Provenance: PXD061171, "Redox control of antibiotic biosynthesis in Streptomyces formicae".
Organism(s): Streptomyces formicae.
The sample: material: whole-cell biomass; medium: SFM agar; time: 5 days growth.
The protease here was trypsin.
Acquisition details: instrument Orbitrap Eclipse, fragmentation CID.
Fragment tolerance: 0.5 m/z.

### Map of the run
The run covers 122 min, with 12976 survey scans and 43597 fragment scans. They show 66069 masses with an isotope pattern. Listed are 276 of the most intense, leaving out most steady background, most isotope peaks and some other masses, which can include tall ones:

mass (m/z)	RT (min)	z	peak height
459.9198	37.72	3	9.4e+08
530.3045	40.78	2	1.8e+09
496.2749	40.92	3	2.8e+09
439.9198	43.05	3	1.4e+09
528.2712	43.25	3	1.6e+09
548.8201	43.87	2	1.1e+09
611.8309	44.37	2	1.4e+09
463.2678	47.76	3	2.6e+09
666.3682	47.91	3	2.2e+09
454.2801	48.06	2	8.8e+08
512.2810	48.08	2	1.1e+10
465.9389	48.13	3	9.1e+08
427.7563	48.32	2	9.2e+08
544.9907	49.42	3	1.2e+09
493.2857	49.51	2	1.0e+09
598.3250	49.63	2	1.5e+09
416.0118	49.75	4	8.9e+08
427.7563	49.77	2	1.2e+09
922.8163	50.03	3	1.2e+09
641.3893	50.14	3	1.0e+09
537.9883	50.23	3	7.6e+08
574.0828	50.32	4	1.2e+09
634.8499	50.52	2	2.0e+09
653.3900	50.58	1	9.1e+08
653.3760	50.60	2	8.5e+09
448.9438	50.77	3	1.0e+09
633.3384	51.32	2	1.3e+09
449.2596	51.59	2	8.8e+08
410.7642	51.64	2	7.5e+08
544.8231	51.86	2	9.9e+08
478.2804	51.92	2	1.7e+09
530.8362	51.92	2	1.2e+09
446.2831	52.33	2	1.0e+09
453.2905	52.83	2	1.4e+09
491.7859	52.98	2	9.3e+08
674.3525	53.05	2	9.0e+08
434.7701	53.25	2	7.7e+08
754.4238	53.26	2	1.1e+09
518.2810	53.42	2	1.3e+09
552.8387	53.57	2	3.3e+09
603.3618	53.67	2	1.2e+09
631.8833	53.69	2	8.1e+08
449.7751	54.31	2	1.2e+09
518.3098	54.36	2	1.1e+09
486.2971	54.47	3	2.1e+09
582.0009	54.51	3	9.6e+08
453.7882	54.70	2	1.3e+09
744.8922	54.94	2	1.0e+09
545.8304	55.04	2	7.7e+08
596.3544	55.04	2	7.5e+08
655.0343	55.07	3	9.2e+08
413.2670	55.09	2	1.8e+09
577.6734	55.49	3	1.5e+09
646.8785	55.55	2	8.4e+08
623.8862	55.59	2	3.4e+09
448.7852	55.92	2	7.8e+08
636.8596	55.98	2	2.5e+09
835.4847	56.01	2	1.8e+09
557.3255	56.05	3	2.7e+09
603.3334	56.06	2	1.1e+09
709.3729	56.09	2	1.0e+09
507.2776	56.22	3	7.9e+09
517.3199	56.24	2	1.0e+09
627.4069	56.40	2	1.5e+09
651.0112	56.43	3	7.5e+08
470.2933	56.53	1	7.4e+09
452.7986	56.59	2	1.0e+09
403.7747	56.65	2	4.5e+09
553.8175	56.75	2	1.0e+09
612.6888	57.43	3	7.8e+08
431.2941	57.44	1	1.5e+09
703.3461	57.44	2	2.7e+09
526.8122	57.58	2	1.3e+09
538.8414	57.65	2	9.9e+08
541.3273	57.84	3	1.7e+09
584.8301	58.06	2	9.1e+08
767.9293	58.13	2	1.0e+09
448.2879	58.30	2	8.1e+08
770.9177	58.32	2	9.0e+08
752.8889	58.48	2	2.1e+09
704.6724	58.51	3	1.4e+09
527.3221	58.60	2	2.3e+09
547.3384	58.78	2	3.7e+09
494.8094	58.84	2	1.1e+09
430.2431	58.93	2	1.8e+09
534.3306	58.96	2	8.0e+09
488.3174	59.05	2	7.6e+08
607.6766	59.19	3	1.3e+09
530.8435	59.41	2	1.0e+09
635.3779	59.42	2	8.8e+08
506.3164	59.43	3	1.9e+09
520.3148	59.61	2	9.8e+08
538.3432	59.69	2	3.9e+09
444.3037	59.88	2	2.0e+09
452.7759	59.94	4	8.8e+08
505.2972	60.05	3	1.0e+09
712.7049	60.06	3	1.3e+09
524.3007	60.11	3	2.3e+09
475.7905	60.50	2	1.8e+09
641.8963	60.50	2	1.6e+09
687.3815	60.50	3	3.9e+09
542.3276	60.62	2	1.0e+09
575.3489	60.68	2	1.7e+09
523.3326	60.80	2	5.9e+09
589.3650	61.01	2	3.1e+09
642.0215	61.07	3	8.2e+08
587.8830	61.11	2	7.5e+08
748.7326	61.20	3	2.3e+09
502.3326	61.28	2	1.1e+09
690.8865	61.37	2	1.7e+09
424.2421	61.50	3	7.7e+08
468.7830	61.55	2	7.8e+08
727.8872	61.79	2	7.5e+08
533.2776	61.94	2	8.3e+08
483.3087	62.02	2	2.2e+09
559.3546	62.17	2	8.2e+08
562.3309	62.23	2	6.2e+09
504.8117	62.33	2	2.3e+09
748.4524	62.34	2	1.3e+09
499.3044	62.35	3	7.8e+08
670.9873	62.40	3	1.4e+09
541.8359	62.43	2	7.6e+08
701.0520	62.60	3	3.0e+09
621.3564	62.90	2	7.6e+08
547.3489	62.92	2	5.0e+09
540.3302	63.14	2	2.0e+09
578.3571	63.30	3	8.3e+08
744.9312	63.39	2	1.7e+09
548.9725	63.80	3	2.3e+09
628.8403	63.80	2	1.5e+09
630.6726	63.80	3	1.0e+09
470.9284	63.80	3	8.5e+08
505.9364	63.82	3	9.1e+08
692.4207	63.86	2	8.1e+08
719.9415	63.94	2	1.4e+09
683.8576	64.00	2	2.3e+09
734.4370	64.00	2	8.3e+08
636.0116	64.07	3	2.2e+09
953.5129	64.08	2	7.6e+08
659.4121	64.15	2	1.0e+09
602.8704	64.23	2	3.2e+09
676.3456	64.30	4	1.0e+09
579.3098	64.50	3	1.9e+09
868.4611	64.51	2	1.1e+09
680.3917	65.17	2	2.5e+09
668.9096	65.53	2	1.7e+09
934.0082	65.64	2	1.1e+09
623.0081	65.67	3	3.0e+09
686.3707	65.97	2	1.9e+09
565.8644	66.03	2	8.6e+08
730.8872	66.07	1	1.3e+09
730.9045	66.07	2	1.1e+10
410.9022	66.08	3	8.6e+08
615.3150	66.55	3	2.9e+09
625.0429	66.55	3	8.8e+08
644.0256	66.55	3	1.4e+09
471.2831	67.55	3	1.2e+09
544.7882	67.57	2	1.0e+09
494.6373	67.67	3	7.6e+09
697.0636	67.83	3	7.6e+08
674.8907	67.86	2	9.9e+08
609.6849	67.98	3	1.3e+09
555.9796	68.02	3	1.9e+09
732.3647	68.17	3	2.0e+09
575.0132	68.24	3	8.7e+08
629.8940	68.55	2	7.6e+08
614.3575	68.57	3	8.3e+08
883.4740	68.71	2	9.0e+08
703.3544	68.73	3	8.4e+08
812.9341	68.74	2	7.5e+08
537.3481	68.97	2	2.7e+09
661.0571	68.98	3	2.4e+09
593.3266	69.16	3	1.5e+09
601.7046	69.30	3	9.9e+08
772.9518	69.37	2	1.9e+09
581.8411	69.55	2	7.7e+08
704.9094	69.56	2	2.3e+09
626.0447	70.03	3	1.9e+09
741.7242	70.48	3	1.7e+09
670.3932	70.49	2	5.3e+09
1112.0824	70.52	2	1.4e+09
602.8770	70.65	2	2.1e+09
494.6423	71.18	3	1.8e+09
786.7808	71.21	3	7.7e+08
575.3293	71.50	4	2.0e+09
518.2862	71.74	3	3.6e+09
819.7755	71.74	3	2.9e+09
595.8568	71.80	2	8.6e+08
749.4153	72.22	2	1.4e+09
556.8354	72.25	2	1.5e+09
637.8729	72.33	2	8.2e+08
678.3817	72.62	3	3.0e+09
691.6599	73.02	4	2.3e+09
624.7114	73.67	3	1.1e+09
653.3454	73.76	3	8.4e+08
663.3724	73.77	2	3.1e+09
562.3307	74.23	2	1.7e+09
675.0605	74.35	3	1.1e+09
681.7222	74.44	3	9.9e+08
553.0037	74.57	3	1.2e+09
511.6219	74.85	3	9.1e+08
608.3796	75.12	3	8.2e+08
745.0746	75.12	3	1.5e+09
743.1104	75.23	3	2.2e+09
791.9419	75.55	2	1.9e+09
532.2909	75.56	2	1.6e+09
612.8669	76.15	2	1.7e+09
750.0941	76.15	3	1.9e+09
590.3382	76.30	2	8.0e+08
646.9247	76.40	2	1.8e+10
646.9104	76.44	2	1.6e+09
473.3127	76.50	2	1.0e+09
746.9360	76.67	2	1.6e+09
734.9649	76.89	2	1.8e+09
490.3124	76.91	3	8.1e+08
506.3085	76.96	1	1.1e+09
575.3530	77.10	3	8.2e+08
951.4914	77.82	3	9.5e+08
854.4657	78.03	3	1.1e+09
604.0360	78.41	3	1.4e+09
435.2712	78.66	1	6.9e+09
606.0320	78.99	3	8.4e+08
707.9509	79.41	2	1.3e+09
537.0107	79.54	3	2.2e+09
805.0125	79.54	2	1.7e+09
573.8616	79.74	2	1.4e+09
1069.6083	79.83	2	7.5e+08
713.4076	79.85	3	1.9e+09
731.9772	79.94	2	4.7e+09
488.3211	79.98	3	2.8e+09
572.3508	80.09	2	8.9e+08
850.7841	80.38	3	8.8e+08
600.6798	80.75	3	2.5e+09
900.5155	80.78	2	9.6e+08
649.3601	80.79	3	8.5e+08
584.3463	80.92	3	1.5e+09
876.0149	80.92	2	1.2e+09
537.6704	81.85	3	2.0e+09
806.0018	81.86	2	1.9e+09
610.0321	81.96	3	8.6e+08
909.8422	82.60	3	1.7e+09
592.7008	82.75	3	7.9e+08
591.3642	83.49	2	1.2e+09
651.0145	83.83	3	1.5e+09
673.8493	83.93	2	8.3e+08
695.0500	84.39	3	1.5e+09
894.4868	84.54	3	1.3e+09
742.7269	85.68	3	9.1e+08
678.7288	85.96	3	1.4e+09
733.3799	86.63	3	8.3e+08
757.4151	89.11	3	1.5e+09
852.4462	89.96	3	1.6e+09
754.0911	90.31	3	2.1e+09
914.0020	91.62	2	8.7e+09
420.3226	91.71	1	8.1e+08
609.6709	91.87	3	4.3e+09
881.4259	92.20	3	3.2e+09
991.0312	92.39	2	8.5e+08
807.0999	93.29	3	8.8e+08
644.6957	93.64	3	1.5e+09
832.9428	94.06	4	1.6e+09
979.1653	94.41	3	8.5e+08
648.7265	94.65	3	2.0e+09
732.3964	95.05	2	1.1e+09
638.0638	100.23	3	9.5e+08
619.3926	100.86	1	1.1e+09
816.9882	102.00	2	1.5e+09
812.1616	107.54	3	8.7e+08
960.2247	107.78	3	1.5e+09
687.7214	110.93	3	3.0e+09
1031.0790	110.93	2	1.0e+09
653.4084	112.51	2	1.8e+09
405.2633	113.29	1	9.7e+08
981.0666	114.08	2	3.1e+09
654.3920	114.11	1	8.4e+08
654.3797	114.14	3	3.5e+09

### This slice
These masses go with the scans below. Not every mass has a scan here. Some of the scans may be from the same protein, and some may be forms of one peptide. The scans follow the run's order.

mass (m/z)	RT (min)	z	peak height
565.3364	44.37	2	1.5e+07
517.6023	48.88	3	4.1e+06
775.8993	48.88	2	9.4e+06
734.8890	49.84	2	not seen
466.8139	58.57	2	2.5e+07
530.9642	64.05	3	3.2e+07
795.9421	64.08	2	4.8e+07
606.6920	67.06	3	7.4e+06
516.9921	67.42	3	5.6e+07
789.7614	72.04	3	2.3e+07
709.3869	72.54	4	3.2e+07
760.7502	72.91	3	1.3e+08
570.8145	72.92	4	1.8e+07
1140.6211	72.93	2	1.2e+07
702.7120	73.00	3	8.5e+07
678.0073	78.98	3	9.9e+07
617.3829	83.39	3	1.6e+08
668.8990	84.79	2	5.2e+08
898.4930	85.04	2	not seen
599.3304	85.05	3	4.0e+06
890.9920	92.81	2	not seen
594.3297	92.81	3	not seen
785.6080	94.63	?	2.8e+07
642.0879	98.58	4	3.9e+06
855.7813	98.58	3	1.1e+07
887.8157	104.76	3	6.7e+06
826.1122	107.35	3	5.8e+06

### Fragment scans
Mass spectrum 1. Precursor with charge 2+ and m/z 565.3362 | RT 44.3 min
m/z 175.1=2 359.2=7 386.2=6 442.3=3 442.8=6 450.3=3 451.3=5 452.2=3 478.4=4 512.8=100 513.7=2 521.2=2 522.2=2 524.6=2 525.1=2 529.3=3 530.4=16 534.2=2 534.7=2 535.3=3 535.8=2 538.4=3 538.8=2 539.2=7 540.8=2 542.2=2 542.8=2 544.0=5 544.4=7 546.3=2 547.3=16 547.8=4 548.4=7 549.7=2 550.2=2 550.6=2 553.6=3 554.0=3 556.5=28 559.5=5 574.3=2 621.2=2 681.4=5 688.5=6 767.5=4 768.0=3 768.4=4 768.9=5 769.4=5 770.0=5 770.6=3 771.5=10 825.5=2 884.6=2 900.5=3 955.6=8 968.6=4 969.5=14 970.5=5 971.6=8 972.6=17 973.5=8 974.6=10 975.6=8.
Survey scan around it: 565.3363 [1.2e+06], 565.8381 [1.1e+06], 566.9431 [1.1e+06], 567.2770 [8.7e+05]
Shortlist:
#1 [TMTpro]-HSIELAR (confidence 70%)
#2 [TMTpro]-HTVELAR (confidence 5%)
From: 4-hydroxy-tetrahydrodipicolinate synthase (dapA, A0A291QGG1), if the peptide is right
Assigned peaks (first sequence): y1 = 175.1; y3 = 359.2; b1 = 442.3; b2 = 529.3; parent-H2O++ = 556.5; y6 = 688.5; b4 = 771.5; b5 = 884.6; b6 = 955.6

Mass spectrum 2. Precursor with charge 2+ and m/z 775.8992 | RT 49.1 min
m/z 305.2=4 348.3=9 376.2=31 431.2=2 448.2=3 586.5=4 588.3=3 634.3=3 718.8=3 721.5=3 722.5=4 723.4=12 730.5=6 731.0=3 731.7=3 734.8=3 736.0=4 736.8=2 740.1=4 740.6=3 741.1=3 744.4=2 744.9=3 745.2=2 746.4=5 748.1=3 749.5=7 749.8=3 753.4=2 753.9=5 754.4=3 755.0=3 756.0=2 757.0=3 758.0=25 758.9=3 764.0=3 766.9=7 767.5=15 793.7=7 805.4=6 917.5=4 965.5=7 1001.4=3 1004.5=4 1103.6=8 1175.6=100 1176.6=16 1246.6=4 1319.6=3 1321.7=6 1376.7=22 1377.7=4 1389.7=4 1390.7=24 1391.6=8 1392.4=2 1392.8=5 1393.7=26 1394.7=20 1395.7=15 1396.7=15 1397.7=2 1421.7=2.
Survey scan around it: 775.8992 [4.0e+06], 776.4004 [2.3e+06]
Shortlist:
#1 [TMTpro]-APLC[Carbamidomethyl]GNSVGTDR (confidence 99%)
From: Oligoribonuclease (orn, A0A291Q897)
Assigned peaks: a1 = 348.3; b1 = 376.2; y4-NH3 = 431.2; y4 = 448.2; b3 = 586.5; y11++ = 588.3; y6 = 634.3; b4 = 746.4; parent-H2O++ = 766.9; y8 = 805.4; b6 = 917.5; y9 = 965.5; b7 = 1004.5; b8 = 1103.6; y11 = 1175.6; y11 13C = 1176.6; b11 = 1376.7; b11 13C = 1377.7

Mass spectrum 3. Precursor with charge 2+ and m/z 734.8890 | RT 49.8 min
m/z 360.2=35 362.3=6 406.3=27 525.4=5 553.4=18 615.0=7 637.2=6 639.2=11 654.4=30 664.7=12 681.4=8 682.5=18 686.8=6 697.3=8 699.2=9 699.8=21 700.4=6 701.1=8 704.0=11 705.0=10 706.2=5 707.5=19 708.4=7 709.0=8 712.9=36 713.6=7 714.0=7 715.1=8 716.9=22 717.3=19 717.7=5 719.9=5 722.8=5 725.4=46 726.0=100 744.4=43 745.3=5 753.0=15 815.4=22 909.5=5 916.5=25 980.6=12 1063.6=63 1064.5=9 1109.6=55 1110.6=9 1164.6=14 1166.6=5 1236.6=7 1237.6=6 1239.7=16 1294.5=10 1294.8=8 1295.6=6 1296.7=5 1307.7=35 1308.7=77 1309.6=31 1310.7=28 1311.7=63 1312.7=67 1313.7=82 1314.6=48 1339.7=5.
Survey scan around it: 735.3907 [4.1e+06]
Shortlist:
#1 [TMTpro]-TFTAPSAEGQR (confidence 99%)
From: Malonyl CoA-acyl carrier protein transacylase (KY5_2299c, A0A291Q757)
Assigned peaks: y3 = 360.2; b1 = 406.3; a2 = 525.4; b2 = 553.4; b3 = 654.4; b4-H2O = 707.5; b4 = 725.4; parent-H2O++ = 726.0; y7 = 744.4; y7 13C = 745.3; y8 = 815.4; b6 = 909.5; y9 = 916.5; b7 = 980.6; y10 = 1063.6; y10 13C = 1064.5; b8 = 1109.6; b8 13C = 1110.6; b9 = 1166.6; b10 = 1294.8

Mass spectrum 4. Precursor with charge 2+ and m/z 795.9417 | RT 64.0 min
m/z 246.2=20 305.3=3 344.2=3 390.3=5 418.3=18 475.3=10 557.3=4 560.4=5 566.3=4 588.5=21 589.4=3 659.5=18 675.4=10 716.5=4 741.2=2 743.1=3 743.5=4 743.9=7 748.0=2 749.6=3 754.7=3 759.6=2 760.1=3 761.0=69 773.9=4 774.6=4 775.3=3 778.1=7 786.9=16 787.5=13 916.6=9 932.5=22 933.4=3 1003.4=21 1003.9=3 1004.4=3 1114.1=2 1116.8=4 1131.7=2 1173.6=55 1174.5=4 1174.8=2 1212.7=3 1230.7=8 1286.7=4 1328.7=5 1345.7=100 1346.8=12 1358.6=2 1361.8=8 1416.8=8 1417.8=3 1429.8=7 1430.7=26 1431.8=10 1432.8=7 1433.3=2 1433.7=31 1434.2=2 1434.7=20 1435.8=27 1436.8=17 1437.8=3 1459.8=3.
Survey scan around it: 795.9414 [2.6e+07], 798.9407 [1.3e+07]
Shortlist:
#1 [TMTpro]-LGLAGAENTVDAR (confidence 99%)
From: Putative integral membrane ATPase (KY5_3620, A0A291QAQ9)
Assigned peaks: y2 = 246.2; y3-NH3 = 344.2; a1 = 390.3; b1 = 418.3; b2 = 475.3; a3 = 560.4; b3 = 588.5; b3 13C = 589.4; b4 = 659.5; y6 = 675.4; b5 = 716.5; a6 = 759.6; parent-H2O++ = 786.9; b6 = 787.5; b7 = 916.6; y9 = 932.5; y9 13C = 933.4; y10 = 1003.4; b9 = 1131.7; y12 = 1173.6; y12 13C = 1174.5; b10-H2O = 1212.7; b10 = 1230.7; b11-NH3 = 1328.7; b11 = 1345.7; b11 13C = 1346.8; b12 = 1416.8; b12 13C = 1417.8

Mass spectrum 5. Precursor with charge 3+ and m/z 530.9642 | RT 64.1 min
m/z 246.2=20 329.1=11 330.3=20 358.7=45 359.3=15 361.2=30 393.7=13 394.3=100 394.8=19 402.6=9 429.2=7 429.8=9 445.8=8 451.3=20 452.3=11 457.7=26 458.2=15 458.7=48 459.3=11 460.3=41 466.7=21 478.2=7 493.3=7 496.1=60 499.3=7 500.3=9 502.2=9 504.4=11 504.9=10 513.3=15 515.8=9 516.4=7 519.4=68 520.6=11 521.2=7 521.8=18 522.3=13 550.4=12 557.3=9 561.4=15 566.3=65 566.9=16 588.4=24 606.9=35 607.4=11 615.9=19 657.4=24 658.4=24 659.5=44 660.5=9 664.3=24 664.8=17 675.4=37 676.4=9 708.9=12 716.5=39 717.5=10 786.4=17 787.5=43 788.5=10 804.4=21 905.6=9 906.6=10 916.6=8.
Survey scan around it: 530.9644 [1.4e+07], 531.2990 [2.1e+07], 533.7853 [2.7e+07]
Same neutral mass as scan 4, at another charge and at about the same time. Recurring here: that scan's b3, b4, b5, b6, b7, y2 and y6.
Shortlist:
#1 [TMTpro]-LGLAGAENTVDAR (confidence 99%)
From: Putative integral membrane ATPase (KY5_3620, A0A291QAQ9)
Assigned peaks: y2 = 246.2; y3 = 361.2; b6++ = 394.3; y8-H2O++ = 429.2; b7++ = 458.7; y4 = 460.3; y9++ = 466.7; y10-H2O++ = 493.3; y10++ = 502.2; b8++ = 515.8; y5 = 561.4; b9++ = 566.3; b3 = 588.4; b10-H2O++ = 606.9; b10++ = 615.9; b4 = 659.5; b4 13C = 660.5; y6 = 675.4; y6 13C = 676.4; b12++ = 708.9; b5 = 716.5; b5 13C = 717.5; b6 = 787.5; b6 13C = 788.5; y7 = 804.4; b7 = 916.6

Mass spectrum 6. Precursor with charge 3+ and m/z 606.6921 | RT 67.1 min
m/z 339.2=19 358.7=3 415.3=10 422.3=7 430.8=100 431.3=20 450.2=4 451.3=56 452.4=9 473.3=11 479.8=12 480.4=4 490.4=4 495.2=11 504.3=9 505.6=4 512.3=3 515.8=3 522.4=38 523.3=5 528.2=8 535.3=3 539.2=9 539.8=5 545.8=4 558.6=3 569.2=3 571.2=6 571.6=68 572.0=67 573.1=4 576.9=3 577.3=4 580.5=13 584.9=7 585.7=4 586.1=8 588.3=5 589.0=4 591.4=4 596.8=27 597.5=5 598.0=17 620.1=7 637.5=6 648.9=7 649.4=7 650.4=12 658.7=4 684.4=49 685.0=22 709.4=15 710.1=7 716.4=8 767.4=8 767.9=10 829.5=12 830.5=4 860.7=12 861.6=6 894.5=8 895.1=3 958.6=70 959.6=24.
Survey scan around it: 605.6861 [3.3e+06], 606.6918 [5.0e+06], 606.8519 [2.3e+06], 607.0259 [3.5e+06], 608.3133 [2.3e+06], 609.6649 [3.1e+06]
Shortlist:
#1 [TMTpro]-ANPELEPLQAK[TMTpro] (confidence 99%)
From: Tellurium resistance protein (KY5_6287, A0A291QIN6)
Assigned peaks: b5++ = 415.3; y5++ = 430.8; y1 = 451.3; y1 13C = 452.4; b2-NH3 = 473.3; b6++ = 479.8; b2 = 490.4; y6++ = 495.2; y2-H2O = 504.3; y2 = 522.4; y2 13C = 523.3; b8++ = 584.9; b9++ = 648.9; y3 = 650.4; b10++ = 684.4; b4 = 716.4; b5 = 829.5; b5 13C = 830.5; y5 = 860.7; y5 13C = 861.6; b6 = 958.6; b6 13C = 959.6

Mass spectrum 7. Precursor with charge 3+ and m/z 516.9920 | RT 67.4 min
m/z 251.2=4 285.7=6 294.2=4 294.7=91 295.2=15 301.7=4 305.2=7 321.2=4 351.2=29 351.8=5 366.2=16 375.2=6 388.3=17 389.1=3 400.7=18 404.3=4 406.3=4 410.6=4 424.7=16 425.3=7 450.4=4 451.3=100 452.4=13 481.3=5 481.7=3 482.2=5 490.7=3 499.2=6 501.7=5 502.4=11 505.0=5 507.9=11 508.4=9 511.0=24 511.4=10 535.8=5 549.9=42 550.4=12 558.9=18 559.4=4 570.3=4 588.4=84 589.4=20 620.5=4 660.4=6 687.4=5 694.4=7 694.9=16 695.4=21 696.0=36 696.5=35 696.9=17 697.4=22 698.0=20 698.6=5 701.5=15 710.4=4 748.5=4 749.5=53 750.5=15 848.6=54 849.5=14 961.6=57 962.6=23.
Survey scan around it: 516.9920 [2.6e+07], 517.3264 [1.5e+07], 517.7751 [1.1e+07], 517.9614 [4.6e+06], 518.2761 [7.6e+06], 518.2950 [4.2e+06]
Shortlist:
#1 [TMTpro]-TITEVLHK[TMTpro] (confidence 99%)
From: Flavodoxin (KY5_7219, A0A291QL31)
Assigned peaks: y2++ = 294.7; y3++ = 351.2; b4-H2O++ = 366.2; b4++ = 375.2; y4++ = 400.7; b1 = 406.3; b5++ = 424.7; y1 = 451.3; y1 13C = 452.4; parent-H2O+++ = 511.0; b7++ = 549.9; y2-H2O = 570.3; y2 = 588.4; y2 13C = 589.4; b3 = 620.5; y3 = 701.5; b4 = 749.5; b4 13C = 750.5; b5 = 848.6; b5 13C = 849.5; b6 = 961.6; b6 13C = 962.6

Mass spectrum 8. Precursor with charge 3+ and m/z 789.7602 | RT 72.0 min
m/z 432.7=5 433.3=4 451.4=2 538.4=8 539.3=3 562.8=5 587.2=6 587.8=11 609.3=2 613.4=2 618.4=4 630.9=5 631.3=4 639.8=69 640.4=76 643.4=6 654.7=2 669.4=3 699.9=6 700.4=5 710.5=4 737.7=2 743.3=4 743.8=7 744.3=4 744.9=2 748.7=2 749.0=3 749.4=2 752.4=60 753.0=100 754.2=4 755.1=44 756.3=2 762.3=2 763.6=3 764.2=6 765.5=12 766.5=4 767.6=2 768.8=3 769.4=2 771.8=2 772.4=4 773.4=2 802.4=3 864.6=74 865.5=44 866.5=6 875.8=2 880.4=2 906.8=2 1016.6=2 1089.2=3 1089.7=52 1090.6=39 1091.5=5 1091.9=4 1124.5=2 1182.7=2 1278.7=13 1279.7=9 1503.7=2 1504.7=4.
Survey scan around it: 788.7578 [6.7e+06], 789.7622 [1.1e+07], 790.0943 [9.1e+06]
Shortlist:
#1 [TMTpro]-EAIFVPQPGPDSDTAK[TMTpro]S (confidence 99%)
From: Oligoribonuclease (orn, A0A291Q897)
Assigned peaks: y2 = 538.4; y2 13C = 539.3; y8++ = 562.8; y3 = 609.3; b3 = 618.4; y10-H2O++ = 630.9; y10++ = 639.8; y4 = 710.5; y12++ = 752.4; b4 = 765.5; b4 13C = 766.5; b5 = 864.6; b5 13C = 865.5; b7 = 1089.7; b7 13C = 1090.6; y8 = 1124.5; y10 = 1278.7; y10 13C = 1279.7; y12 = 1503.7

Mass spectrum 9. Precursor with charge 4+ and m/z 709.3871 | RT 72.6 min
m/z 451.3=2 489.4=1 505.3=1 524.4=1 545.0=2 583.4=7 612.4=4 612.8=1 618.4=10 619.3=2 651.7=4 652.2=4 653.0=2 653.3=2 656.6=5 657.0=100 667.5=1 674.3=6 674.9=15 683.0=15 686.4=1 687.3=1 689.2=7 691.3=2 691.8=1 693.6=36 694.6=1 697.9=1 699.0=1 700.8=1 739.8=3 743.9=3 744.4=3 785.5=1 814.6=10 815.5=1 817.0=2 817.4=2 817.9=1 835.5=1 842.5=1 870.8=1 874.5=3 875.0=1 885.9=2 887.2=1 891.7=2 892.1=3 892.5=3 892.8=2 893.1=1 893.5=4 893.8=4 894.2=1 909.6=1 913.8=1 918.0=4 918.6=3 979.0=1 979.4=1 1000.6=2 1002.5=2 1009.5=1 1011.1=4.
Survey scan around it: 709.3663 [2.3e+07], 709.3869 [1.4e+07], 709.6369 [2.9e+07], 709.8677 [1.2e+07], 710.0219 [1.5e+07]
Shortlist:
#1 [TMTpro]-ALEPVWSNM[Oxidation]ALHRPAEFNK[TMTpro] (confidence 99%)
From: Coproheme decarboxylase (chdC, A0A291QIC1)
Assigned peaks: y1 = 451.3; b3 = 618.4; b3 13C = 619.3; b9++ = 674.9; y10++ = 743.9; b5 = 814.6; b5 13C = 815.5; y12++ = 874.5; y13++ = 918.0; b6 = 1000.6; y14++ = 1011.1

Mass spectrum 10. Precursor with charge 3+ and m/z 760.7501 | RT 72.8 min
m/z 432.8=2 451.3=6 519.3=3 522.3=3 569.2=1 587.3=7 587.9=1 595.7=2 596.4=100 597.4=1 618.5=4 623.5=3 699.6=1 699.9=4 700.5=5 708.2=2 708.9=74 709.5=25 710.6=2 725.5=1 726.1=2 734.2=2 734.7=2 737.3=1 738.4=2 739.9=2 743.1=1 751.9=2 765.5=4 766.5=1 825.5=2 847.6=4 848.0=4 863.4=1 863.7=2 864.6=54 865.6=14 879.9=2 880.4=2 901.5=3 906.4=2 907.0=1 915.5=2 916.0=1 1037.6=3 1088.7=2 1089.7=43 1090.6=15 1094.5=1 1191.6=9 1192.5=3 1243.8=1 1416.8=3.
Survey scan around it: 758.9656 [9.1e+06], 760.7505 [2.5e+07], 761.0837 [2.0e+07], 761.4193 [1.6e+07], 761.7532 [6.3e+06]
Compared with scan 8, the neutral mass is about 87.03 Da lighter. Recurring here: scan 8's b3, b4, b5 and b7. Moved by the same mass, divided by the ion's charge: that scan's y2 to 451.3 (y1 here), y3 to 522.3 (y2 here), y4 to 623.5 (y3 here), y8 to 1037.6 (y7 here), y8++ to 519.3 (y7++ here).
Shortlist:
#1 [TMTpro]-EAIFVPQPGPDSDTAK[TMTpro] (confidence 99%)
From: Oligoribonuclease (orn, A0A291Q897)
Assigned peaks: y1 = 451.3; y7++ = 519.3; y2 = 522.3; y9-H2O++ = 587.3; y9++ = 596.4; b3 = 618.5; y3 = 623.5; y11-H2O++ = 699.9; y11++ = 708.9; b4 = 765.5; b4 13C = 766.5; b5 = 864.6; b5 13C = 865.6; b15-H2O++ = 906.4; y7 = 1037.6; b7 = 1089.7; b7 13C = 1090.6; y9 = 1191.6; y9 13C = 1192.5; y11 = 1416.8

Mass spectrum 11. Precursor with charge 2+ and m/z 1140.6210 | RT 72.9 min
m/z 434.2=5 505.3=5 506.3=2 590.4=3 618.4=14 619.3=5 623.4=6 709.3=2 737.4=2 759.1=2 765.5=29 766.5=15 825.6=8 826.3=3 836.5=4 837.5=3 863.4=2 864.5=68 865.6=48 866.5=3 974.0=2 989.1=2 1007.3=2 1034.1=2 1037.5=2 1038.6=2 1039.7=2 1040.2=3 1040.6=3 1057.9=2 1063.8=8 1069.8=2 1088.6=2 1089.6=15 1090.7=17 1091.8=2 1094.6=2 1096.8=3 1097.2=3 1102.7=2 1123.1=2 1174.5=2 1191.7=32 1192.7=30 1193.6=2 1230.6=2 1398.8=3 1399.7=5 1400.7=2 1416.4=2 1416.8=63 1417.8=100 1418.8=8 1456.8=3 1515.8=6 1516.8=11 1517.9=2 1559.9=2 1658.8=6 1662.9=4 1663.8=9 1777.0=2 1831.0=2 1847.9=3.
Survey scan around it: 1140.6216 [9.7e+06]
The same neutral mass as scan 10, in a different charge state and at about the same time. The peaks in common include that scan's b3, b4, b5, b7, y3, y7, y9 and y11.
Shortlist:
#1 [TMTpro]-EAIFVPQPGPDSDTAK[TMTpro] (confidence 99%)
From: Oligoribonuclease (orn, A0A291Q897)
Assigned peaks: b1 = 434.2; b2 = 505.3; b2 13C = 506.3; a3 = 590.4; b3 = 618.4; b3 13C = 619.3; y3 = 623.4; b4 = 765.5; b4 13C = 766.5; y5 = 825.6; a5 = 836.5; b5 = 864.5; b5 13C = 865.6; y7 = 1037.5; b7 = 1089.6; y9 = 1191.7; y9 13C = 1192.7; y11-H2O = 1398.8; y11-NH3 = 1399.7; y11-NH3 13C = 1400.7; y11 = 1416.8; y12 = 1515.8; y13 = 1662.9

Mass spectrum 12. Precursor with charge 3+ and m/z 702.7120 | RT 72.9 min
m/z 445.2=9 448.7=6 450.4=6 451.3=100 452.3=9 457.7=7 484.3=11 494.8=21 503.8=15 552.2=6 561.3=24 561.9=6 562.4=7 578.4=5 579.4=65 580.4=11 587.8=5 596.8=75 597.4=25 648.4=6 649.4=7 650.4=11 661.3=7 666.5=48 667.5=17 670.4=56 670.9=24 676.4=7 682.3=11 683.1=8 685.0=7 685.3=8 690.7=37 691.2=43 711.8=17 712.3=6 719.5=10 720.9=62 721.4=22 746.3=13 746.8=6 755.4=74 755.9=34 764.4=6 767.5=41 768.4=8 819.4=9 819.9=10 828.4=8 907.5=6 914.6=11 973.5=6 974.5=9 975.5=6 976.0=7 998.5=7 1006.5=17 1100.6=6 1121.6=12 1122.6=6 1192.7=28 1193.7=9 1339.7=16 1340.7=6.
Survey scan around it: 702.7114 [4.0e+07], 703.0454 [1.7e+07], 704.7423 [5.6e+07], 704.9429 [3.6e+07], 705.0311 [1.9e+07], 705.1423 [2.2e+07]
Shortlist:
#1 [TMTpro]-LN[Deamidated]GESTVDAFTSQK[TMTpro] (confidence 95%)
From: Aldehyde dehydrogenase (KY5_4437, A0A291QDC7)
Assigned peaks: y1 = 451.3; y1 13C = 452.3; y5++ = 457.7; b7-H2O++ = 494.8; b7++ = 503.8; b8++ or y2-H2O = 561.3; y2 = 579.4; y2 13C = 580.4; b9++ = 596.8; y3-H2O = 648.4; y3-NH3 = 649.4; y3 = 666.5; y3 13C = 667.5; b10++ = 670.4; y10-H2O++ = 685.3; b11-H2O++ = 711.8; b4 = 719.5; b11++ = 720.9; b12-H2O++ = 755.4; b12++ = 764.4; y4 = 767.5; y4 13C = 768.4; b13-H2O++ = 819.4; b13++ = 828.4; b6 = 907.5; y5 = 914.6; b7 = 1006.5; y7 = 1100.6; b8 = 1121.6; b8 13C = 1122.6; b9 = 1192.7; b9 13C = 1193.7; b10 = 1339.7; b10 13C = 1340.7

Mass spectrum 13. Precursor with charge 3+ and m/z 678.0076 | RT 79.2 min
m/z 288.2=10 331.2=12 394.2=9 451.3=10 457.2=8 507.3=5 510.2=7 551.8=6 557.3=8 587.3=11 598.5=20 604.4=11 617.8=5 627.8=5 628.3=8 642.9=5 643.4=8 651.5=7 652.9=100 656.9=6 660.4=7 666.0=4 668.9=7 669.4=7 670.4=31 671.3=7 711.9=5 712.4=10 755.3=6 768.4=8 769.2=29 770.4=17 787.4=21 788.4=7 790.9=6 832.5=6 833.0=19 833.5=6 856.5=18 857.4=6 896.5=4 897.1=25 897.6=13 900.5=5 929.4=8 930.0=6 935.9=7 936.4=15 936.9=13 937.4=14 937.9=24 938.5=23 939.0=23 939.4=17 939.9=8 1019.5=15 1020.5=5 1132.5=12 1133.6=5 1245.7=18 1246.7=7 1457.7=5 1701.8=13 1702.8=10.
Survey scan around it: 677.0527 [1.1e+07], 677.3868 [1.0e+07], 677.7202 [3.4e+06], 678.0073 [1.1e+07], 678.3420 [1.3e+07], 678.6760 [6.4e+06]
Shortlist:
#1 [TMTpro]-SYDWYLLPDEDRR (confidence 99%)
From: Coproheme decarboxylase (chdC, A0A291QIC1)
Assigned peaks: y4++ = 288.2; y2 = 331.2; y6++ = 394.2; y8++ = 507.3; b5++ = 510.2; y4-H2O = 557.3; b3 = 670.4; b3 13C = 671.3; y6 = 787.4; y6 13C = 788.4; b4 = 856.5; b4 13C = 857.4; y7 = 900.5; b12++ = 929.4; b5 = 1019.5; b5 13C = 1020.5; b6 = 1132.5; b6 13C = 1133.6; b7 = 1245.7; b7 13C = 1246.7; b9 = 1457.7; b11 = 1701.8; b11 13C = 1702.8

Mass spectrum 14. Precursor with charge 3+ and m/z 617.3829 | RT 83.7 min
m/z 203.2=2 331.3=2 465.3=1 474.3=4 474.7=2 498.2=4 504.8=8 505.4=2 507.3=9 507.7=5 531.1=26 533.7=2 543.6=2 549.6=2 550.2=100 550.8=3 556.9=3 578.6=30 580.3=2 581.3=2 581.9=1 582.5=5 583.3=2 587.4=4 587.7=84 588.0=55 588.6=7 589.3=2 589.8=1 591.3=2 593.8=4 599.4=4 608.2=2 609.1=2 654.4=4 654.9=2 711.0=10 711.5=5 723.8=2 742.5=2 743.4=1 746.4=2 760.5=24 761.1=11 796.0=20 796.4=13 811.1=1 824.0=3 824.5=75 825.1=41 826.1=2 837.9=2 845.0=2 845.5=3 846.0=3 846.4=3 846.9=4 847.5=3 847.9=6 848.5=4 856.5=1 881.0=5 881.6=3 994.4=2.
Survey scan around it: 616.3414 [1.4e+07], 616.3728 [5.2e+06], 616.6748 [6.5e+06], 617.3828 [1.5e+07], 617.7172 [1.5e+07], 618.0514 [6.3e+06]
Shortlist:
#1 [TMTpro]-RK[TMTpro]DVAELVAGLA (confidence 98%)
From: Coproheme decarboxylase (chdC, A0A291QIC1)
Assigned peaks: y2 = 203.2; b3++ = 504.8; b8+++ = 507.3; b9+++ = 531.1; b10+++ = 550.2; b11+++ = 587.7; b7++ = 711.0; b8++ = 760.5; b9++ = 796.0; b10++ = 824.5; b11++ = 881.0

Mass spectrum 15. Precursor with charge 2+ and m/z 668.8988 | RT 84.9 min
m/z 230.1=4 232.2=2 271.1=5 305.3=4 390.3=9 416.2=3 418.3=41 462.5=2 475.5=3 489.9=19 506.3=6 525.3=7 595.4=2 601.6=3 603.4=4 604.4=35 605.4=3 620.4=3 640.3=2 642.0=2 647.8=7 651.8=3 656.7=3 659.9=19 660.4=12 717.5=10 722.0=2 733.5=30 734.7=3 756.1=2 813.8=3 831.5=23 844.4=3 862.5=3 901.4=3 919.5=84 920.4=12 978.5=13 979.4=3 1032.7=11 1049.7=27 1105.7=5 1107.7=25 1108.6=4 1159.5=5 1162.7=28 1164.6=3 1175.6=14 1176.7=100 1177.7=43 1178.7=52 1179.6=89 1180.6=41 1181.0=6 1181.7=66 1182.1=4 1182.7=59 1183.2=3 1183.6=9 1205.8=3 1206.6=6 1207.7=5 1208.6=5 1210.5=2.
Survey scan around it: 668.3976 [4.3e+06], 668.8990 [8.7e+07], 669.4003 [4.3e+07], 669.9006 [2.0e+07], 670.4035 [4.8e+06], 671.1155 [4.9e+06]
Shortlist:
#1 [TMTpro]-IGELNFAIR (confidence 99%)
From: Tellurium resistance protein (KY5_6287, A0A291QIN6)
Assigned peaks: y2-NH3 = 271.1; a1 = 390.3; b1 = 418.3; b2 = 475.5; y4 = 506.3; y5-NH3 = 603.4; b3 = 604.4; b3 13C = 605.4; y5 = 620.4; parent-H2O++ = 659.9; b4 = 717.5; y6 = 733.5; b5 = 831.5; y7 = 862.5; y8-H2O = 901.4; y8 = 919.5; y8 13C = 920.4; b6 = 978.5; b6 13C = 979.4; b7-NH3 = 1032.7; b7 = 1049.7; b8 = 1162.7

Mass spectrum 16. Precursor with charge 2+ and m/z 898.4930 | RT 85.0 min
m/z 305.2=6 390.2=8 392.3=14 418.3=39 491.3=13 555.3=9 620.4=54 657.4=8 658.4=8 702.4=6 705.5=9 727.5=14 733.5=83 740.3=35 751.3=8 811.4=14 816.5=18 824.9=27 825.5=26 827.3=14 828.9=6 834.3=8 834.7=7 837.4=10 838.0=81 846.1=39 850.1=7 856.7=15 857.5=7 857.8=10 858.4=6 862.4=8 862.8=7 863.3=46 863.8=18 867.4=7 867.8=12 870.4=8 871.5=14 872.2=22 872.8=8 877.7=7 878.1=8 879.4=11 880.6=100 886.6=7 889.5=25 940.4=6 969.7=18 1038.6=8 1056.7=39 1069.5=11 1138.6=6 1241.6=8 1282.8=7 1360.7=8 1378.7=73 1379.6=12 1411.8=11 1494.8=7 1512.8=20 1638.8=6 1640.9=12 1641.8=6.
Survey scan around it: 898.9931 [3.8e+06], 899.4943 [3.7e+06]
Shortlist:
#1 [TMTpro]-LPLVELSPEETHQ (confidence 99%)
From: 4-hydroxy-tetrahydrodipicolinate synthase (dapA, A0A291QGG1)
Assigned peaks: a1 = 390.2; b1 = 418.3; b4 = 727.5; y6 = 740.3; b12++ = 825.5; y7 = 827.3; b5 = 856.7; parent-H2O++ = 889.5; y8 = 940.4; b6 = 969.7; b7-H2O = 1038.6; b7 = 1056.7; y9 = 1069.5; b9 = 1282.8; y12-H2O = 1360.7; y12 = 1378.7; y12 13C = 1379.6; b10 = 1411.8; b11-H2O = 1494.8; b11 = 1512.8

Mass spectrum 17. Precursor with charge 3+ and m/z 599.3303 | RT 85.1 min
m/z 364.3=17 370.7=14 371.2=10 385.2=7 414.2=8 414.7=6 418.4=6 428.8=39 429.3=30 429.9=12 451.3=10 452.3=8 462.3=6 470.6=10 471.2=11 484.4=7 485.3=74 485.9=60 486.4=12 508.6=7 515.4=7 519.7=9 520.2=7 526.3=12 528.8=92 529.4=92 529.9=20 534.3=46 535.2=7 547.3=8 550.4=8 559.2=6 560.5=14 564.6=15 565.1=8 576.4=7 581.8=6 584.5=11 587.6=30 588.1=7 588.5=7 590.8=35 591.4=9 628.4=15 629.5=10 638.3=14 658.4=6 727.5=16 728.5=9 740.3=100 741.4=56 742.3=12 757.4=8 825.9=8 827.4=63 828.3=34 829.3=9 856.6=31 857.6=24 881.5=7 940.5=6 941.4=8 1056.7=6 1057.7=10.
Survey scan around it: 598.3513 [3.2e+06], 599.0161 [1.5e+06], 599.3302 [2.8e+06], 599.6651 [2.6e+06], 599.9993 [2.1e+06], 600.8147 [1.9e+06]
The same neutral mass as scan 16, at another charge and at about the same time. Recurring here: that scan's b1, b4, b5, b7, y6, y7 and y8.
Shortlist:
#1 [TMTpro]-LPLVELSPEETHQ (confidence 99%)
From: 4-hydroxy-tetrahydrodipicolinate synthase (dapA, A0A291QGG1)
Assigned peaks: y6++ = 370.7; y3 = 385.2; y7++ = 414.2; b1 = 418.4; y8++ = 470.6; b6++ = 485.3; b2 = 515.4; y9-H2O++ = 526.3; b7++ = 528.8; b3 = 628.4; b4 = 727.5; b4 13C = 728.5; y6 = 740.3; y6 13C = 741.4; y7 = 827.4; y7 13C = 828.3; b5 = 856.6; y8 = 940.5; b7 = 1056.7

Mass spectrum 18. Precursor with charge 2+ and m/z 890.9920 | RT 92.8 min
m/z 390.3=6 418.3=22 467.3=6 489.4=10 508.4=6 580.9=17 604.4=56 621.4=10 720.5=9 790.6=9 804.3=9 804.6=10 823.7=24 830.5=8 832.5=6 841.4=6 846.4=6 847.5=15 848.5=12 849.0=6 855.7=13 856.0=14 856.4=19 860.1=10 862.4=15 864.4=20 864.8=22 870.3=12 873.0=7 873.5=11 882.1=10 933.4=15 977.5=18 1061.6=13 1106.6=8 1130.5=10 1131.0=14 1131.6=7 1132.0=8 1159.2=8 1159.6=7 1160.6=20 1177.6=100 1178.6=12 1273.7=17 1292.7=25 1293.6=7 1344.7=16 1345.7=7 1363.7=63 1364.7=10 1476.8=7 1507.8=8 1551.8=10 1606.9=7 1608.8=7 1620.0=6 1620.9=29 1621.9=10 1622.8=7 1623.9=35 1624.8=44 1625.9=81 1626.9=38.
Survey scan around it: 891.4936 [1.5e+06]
Shortlist:
#1 [TMTpro]-LADAEEQVLAYVR (confidence 99%)
From: Oligoribonuclease (orn, A0A291Q897)
Assigned peaks: a1 = 390.3; b1 = 418.3; b2 = 489.4; y4 = 508.4; b3 = 604.4; y5 = 621.4; y6 = 720.5; b5 = 804.6; y7-H2O = 830.5; y7 = 848.5; parent-H2O++ = 882.1; b6 = 933.4; y8 = 977.5; b7 = 1061.6; y9 = 1106.6; y10-H2O = 1159.6; b8 = 1160.6; y10 = 1177.6; y10 13C = 1178.6; b9 = 1273.7; y11 = 1292.7; y11 13C = 1293.6; b10 = 1344.7; y12 = 1363.7; y12 13C = 1364.7; b11 = 1507.8; b12 = 1606.9

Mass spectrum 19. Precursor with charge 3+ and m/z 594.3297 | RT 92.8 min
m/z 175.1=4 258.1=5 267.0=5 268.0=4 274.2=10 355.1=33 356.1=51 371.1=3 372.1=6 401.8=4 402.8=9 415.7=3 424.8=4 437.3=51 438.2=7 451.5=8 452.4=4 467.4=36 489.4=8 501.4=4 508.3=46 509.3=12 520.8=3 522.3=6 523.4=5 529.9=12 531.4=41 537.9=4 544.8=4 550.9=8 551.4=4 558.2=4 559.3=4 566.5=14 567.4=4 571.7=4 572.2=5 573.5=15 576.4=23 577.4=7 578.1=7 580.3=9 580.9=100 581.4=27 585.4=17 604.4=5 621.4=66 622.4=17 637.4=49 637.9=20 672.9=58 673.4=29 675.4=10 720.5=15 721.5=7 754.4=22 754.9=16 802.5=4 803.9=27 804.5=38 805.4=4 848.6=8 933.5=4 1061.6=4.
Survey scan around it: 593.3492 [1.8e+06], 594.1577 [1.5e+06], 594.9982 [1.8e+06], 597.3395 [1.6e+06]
Same neutral mass as scan 18, in a different charge state and at about the same time. Shared peaks include scan 18's b2, b5, b6, b7, y4, y5, y6 and y7.
Shortlist:
#1 [TMTpro]-LADAEEQVLAYVR (confidence 99%)
From: Oligoribonuclease (orn, A0A291Q897)
Assigned peaks: y1 = 175.1; y2 = 274.2; b5++ = 402.8; y7++ = 424.8; y3 = 437.3; y3 13C = 438.2; b6++ = 467.4; b2 = 489.4; y4 = 508.3; y4 13C = 509.3; b7-H2O++ = 522.3; b7++ = 531.4; y9-H2O++ = 544.8; a3 = 576.4; b8++ = 580.9; y5 = 621.4; y5 13C = 622.4; b9++ = 637.4; b10++ = 672.9; b4 = 675.4; y6 = 720.5; y6 13C = 721.5; b11++ = 754.4; b12++ = 803.9; b5 = 804.5; b5 13C = 805.4; y7 = 848.6; b6 = 933.5; b7 = 1061.6

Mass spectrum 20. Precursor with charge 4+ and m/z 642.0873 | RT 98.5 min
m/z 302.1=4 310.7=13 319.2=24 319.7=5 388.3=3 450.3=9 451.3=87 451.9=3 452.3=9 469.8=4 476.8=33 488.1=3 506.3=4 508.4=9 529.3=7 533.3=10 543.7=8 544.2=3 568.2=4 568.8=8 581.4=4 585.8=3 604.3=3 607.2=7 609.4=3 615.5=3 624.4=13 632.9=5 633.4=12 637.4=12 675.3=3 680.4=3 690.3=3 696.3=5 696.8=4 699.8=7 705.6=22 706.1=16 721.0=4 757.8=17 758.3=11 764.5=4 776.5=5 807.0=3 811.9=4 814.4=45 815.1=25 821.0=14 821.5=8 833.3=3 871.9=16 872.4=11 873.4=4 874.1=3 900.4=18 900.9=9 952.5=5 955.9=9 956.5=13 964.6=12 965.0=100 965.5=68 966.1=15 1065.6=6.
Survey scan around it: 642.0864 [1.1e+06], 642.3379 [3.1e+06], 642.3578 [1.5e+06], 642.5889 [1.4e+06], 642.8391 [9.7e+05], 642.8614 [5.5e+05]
Shortlist:
#1 [TMTpro]-SFFTDLAHQYIDGEWK[TMTpro] (confidence 90%)
From: Aldehyde dehydrogenase (KY5_4437, A0A291QDC7)
Assigned peaks: y2++ = 319.2; y1 = 451.3; b6++ = 508.4; y2 = 637.4; b10++ = 757.8; b11++ = 814.4; b12++ = 871.9; b13++ = 900.4; b14-H2O++ = 955.9; b14++ = 965.0

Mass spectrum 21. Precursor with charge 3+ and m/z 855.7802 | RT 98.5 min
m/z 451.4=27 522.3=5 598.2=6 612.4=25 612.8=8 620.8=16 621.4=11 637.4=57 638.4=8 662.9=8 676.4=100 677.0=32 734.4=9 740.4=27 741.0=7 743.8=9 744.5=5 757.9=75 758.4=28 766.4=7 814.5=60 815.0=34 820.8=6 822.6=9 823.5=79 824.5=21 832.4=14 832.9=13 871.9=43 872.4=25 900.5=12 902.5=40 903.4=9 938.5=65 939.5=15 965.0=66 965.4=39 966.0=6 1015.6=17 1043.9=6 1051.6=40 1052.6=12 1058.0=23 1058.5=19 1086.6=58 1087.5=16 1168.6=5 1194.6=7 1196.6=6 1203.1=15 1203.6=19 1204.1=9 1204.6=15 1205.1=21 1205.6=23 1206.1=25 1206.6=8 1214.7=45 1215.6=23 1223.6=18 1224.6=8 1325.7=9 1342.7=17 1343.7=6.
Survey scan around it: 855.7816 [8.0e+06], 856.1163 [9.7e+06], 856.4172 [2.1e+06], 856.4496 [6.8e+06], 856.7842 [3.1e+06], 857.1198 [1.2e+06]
The same neutral mass as scan 20, in a different charge state and at about the same time. The peaks in common include scan 20's b10++, b11++, b12++, b13++, b14++, y1 and y2.
Shortlist:
#1 [TMTpro]-SFFTDLAHQYIDGEWK[TMTpro] (confidence 99%)
From: Aldehyde dehydrogenase (KY5_4437, A0A291QDC7)
Assigned peaks: y1 = 451.4; b2-NH3 = 522.3; b8++ = 612.4; y2 = 637.4; y2 13C = 638.4; y8-H2O++ = 662.9; b9++ = 676.4; y9++ = 740.4; b10++ = 757.9; y3 = 766.4; b11++ = 814.5; y4 = 823.5; y4 13C = 824.5; y11++ = 832.4; b12++ = 871.9; b13++ = 900.5; b5 = 902.5; b5 13C = 903.4; y5 = 938.5; y5 13C = 939.5; b14++ = 965.0; b6 = 1015.6; y6 = 1051.6; y6 13C = 1052.6; b15++ = 1058.0; b7 = 1086.6; y7-H2O = 1196.6; y7 = 1214.7; y7 13C = 1215.6; b8 = 1223.6; b8 13C = 1224.6; y8-NH3 = 1325.7; y8 = 1342.7; y8 13C = 1343.7

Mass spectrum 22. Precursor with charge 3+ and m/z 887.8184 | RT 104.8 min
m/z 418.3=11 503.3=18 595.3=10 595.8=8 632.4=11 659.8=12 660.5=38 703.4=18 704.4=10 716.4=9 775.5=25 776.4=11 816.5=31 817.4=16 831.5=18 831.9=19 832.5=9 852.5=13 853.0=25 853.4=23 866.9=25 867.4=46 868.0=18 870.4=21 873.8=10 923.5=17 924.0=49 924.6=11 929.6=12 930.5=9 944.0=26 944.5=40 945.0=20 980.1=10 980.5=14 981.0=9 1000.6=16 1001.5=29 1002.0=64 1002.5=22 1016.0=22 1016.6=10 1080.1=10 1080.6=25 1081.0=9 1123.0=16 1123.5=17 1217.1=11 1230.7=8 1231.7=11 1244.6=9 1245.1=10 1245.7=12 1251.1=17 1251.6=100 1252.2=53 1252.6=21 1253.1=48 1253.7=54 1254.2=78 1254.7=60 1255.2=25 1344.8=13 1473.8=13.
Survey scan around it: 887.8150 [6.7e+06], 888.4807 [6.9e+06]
Shortlist:
#1 [TMTpro]-IIEDREEEITEAIIAELGGTR (confidence 90%)
From: Aldehyde dehydrogenase (KY5_4437, A0A291QDC7)
Assigned peaks: b1 = 418.3; y5 = 503.3; b7++ = 595.3; y6 = 632.4; b8++ = 659.8; b3 = 660.5; y7 = 703.4; y7 13C = 704.4; b9++ = 716.4; b4 = 775.5; b4 13C = 776.4; y8 = 816.5; y8 13C = 817.4; b11++ = 831.5; b12++ = 867.4; b13++ = 923.5; y9 = 929.6; y9 13C = 930.5; y17++ = 944.0; b14++ = 980.5; y10 = 1000.6; y18++ = 1001.5; b15++ = 1016.0; b16++ = 1080.1; y20++ = 1123.0; y12 = 1230.7; b20++ = 1244.6

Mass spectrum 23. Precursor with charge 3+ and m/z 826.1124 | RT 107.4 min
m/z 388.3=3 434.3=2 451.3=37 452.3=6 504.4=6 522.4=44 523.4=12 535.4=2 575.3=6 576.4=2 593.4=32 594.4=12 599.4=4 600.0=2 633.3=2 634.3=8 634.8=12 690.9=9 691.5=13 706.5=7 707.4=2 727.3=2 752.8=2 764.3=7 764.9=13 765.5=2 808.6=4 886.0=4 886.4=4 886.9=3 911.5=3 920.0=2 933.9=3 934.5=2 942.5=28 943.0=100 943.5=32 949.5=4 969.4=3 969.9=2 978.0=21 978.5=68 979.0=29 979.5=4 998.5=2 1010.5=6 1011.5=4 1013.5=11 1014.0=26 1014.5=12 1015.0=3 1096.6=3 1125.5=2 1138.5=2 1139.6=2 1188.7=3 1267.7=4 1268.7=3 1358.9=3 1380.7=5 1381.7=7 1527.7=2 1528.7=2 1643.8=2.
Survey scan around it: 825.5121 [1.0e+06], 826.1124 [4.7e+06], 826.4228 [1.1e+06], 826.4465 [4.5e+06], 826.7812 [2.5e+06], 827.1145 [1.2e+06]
Shortlist:
#1 [TMTpro]-AGYADEVQELFDQLAAK[TMTpro] (confidence 85%)
Assigned peaks: y1 = 451.3; y1 13C = 452.3; y2-H2O = 504.4; y2 = 522.4; y2 13C = 523.4; y3-H2O = 575.3; y3 = 593.4; y3 13C = 594.4; b9++ = 634.3; b10++ = 690.9; y4 = 706.5; y4 13C = 707.4; b13++ = 886.0; b6 = 911.5; b14++ = 943.0; y6 = 949.5; b15++ = 978.5; b7 = 1010.5; b7 13C = 1011.5; b16++ or y15-H2O++ = 1013.5; y15-NH3++ = 1014.5; y7 = 1096.6; b8 = 1138.5; b8 13C = 1139.6; b9 = 1267.7; b9 13C = 1268.7; b10 = 1380.7; b11 = 1527.7; b11 13C = 1528.7

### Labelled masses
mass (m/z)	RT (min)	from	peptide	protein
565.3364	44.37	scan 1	[TMTpro]-HSIELAR (uncertain)	dapA, if the peptide is right
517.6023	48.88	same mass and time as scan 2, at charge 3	[TMTpro]-APLC[Carbamidomethyl]GNSVGTDR	orn
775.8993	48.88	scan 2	[TMTpro]-APLC[Carbamidomethyl]GNSVGTDR	orn
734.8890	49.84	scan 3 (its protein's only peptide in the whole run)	[TMTpro]-TFTAPSAEGQR	Malonyl CoA-acyl carrier protein transacylase (A0A291Q757) (rests on one peptide)
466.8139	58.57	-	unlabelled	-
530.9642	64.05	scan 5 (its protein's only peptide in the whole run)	[TMTpro]-LGLAGAENTVDAR	Putative integral membrane ATPase (A0A291QAQ9) (rests on one peptide)
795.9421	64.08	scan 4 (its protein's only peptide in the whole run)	[TMTpro]-LGLAGAENTVDAR	Putative integral membrane ATPase (A0A291QAQ9) (rests on one peptide)
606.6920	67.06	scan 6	[TMTpro]-ANPELEPLQAK[TMTpro]	Tellurium resistance protein (A0A291QIN6)
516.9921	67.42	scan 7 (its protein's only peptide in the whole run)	[TMTpro]-TITEVLHK[TMTpro]	Flavodoxin (A0A291QL31) (rests on one peptide)
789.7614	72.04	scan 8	[TMTpro]-EAIFVPQPGPDSDTAK[TMTpro]S	orn
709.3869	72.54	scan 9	[TMTpro]-ALEPVWSNM[Oxidation]ALHRPAEFNK[TMTpro]	chdC
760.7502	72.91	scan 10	[TMTpro]-EAIFVPQPGPDSDTAK[TMTpro]	orn
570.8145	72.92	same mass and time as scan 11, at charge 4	[TMTpro]-EAIFVPQPGPDSDTAK[TMTpro]	orn
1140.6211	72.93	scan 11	[TMTpro]-EAIFVPQPGPDSDTAK[TMTpro]	orn
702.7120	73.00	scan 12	[TMTpro]-LN[Deamidated]GESTVDAFTSQK[TMTpro]	Aldehyde dehydrogenase (A0A291QDC7)
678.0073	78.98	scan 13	[TMTpro]-SYDWYLLPDEDRR	chdC
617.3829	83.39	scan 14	[TMTpro]-RK[TMTpro]DVAELVAGLA	chdC
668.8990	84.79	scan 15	[TMTpro]-IGELNFAIR	Tellurium resistance protein (A0A291QIN6)
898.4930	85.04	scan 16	[TMTpro]-LPLVELSPEETHQ	dapA
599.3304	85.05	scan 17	[TMTpro]-LPLVELSPEETHQ	dapA
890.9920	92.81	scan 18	[TMTpro]-LADAEEQVLAYVR	orn
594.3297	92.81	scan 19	[TMTpro]-LADAEEQVLAYVR	orn
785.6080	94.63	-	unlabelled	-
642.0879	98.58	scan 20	[TMTpro]-SFFTDLAHQYIDGEWK[TMTpro]	Aldehyde dehydrogenase (A0A291QDC7)
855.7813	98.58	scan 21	[TMTpro]-SFFTDLAHQYIDGEWK[TMTpro]	Aldehyde dehydrogenase (A0A291QDC7)
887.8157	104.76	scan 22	[TMTpro]-IIEDREEEITEAIIAELGGTR	Aldehyde dehydrogenase (A0A291QDC7)
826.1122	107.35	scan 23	[TMTpro]-AGYADEVQELFDQLAAK[TMTpro]	-

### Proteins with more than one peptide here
- Scans 2, 8, 10, 11, 18 and 19: 4 peptides of Oligoribonuclease (orn, A0A291Q897). These scans cover residues 78-90, 99-110 and 174-190 of its 200 residues.
- Scans 6 and 15: 2 peptides of Tellurium resistance protein (KY5_6287, A0A291QIN6). These scans cover residues 39-47 and 176-186 of its 234 residues.
- Scans 9, 13 and 14: 3 peptides of Coproheme decarboxylase (chdC, A0A291QIC1). These scans cover residues 104-122, 146-158 and 228-239 of its 239 residues.
- Scans 12, 20, 21 and 22: 3 peptides of Aldehyde dehydrogenase (KY5_4437, A0A291QDC7). These scans cover residues 2-17, 79-99 and 459-472 of its 485 residues.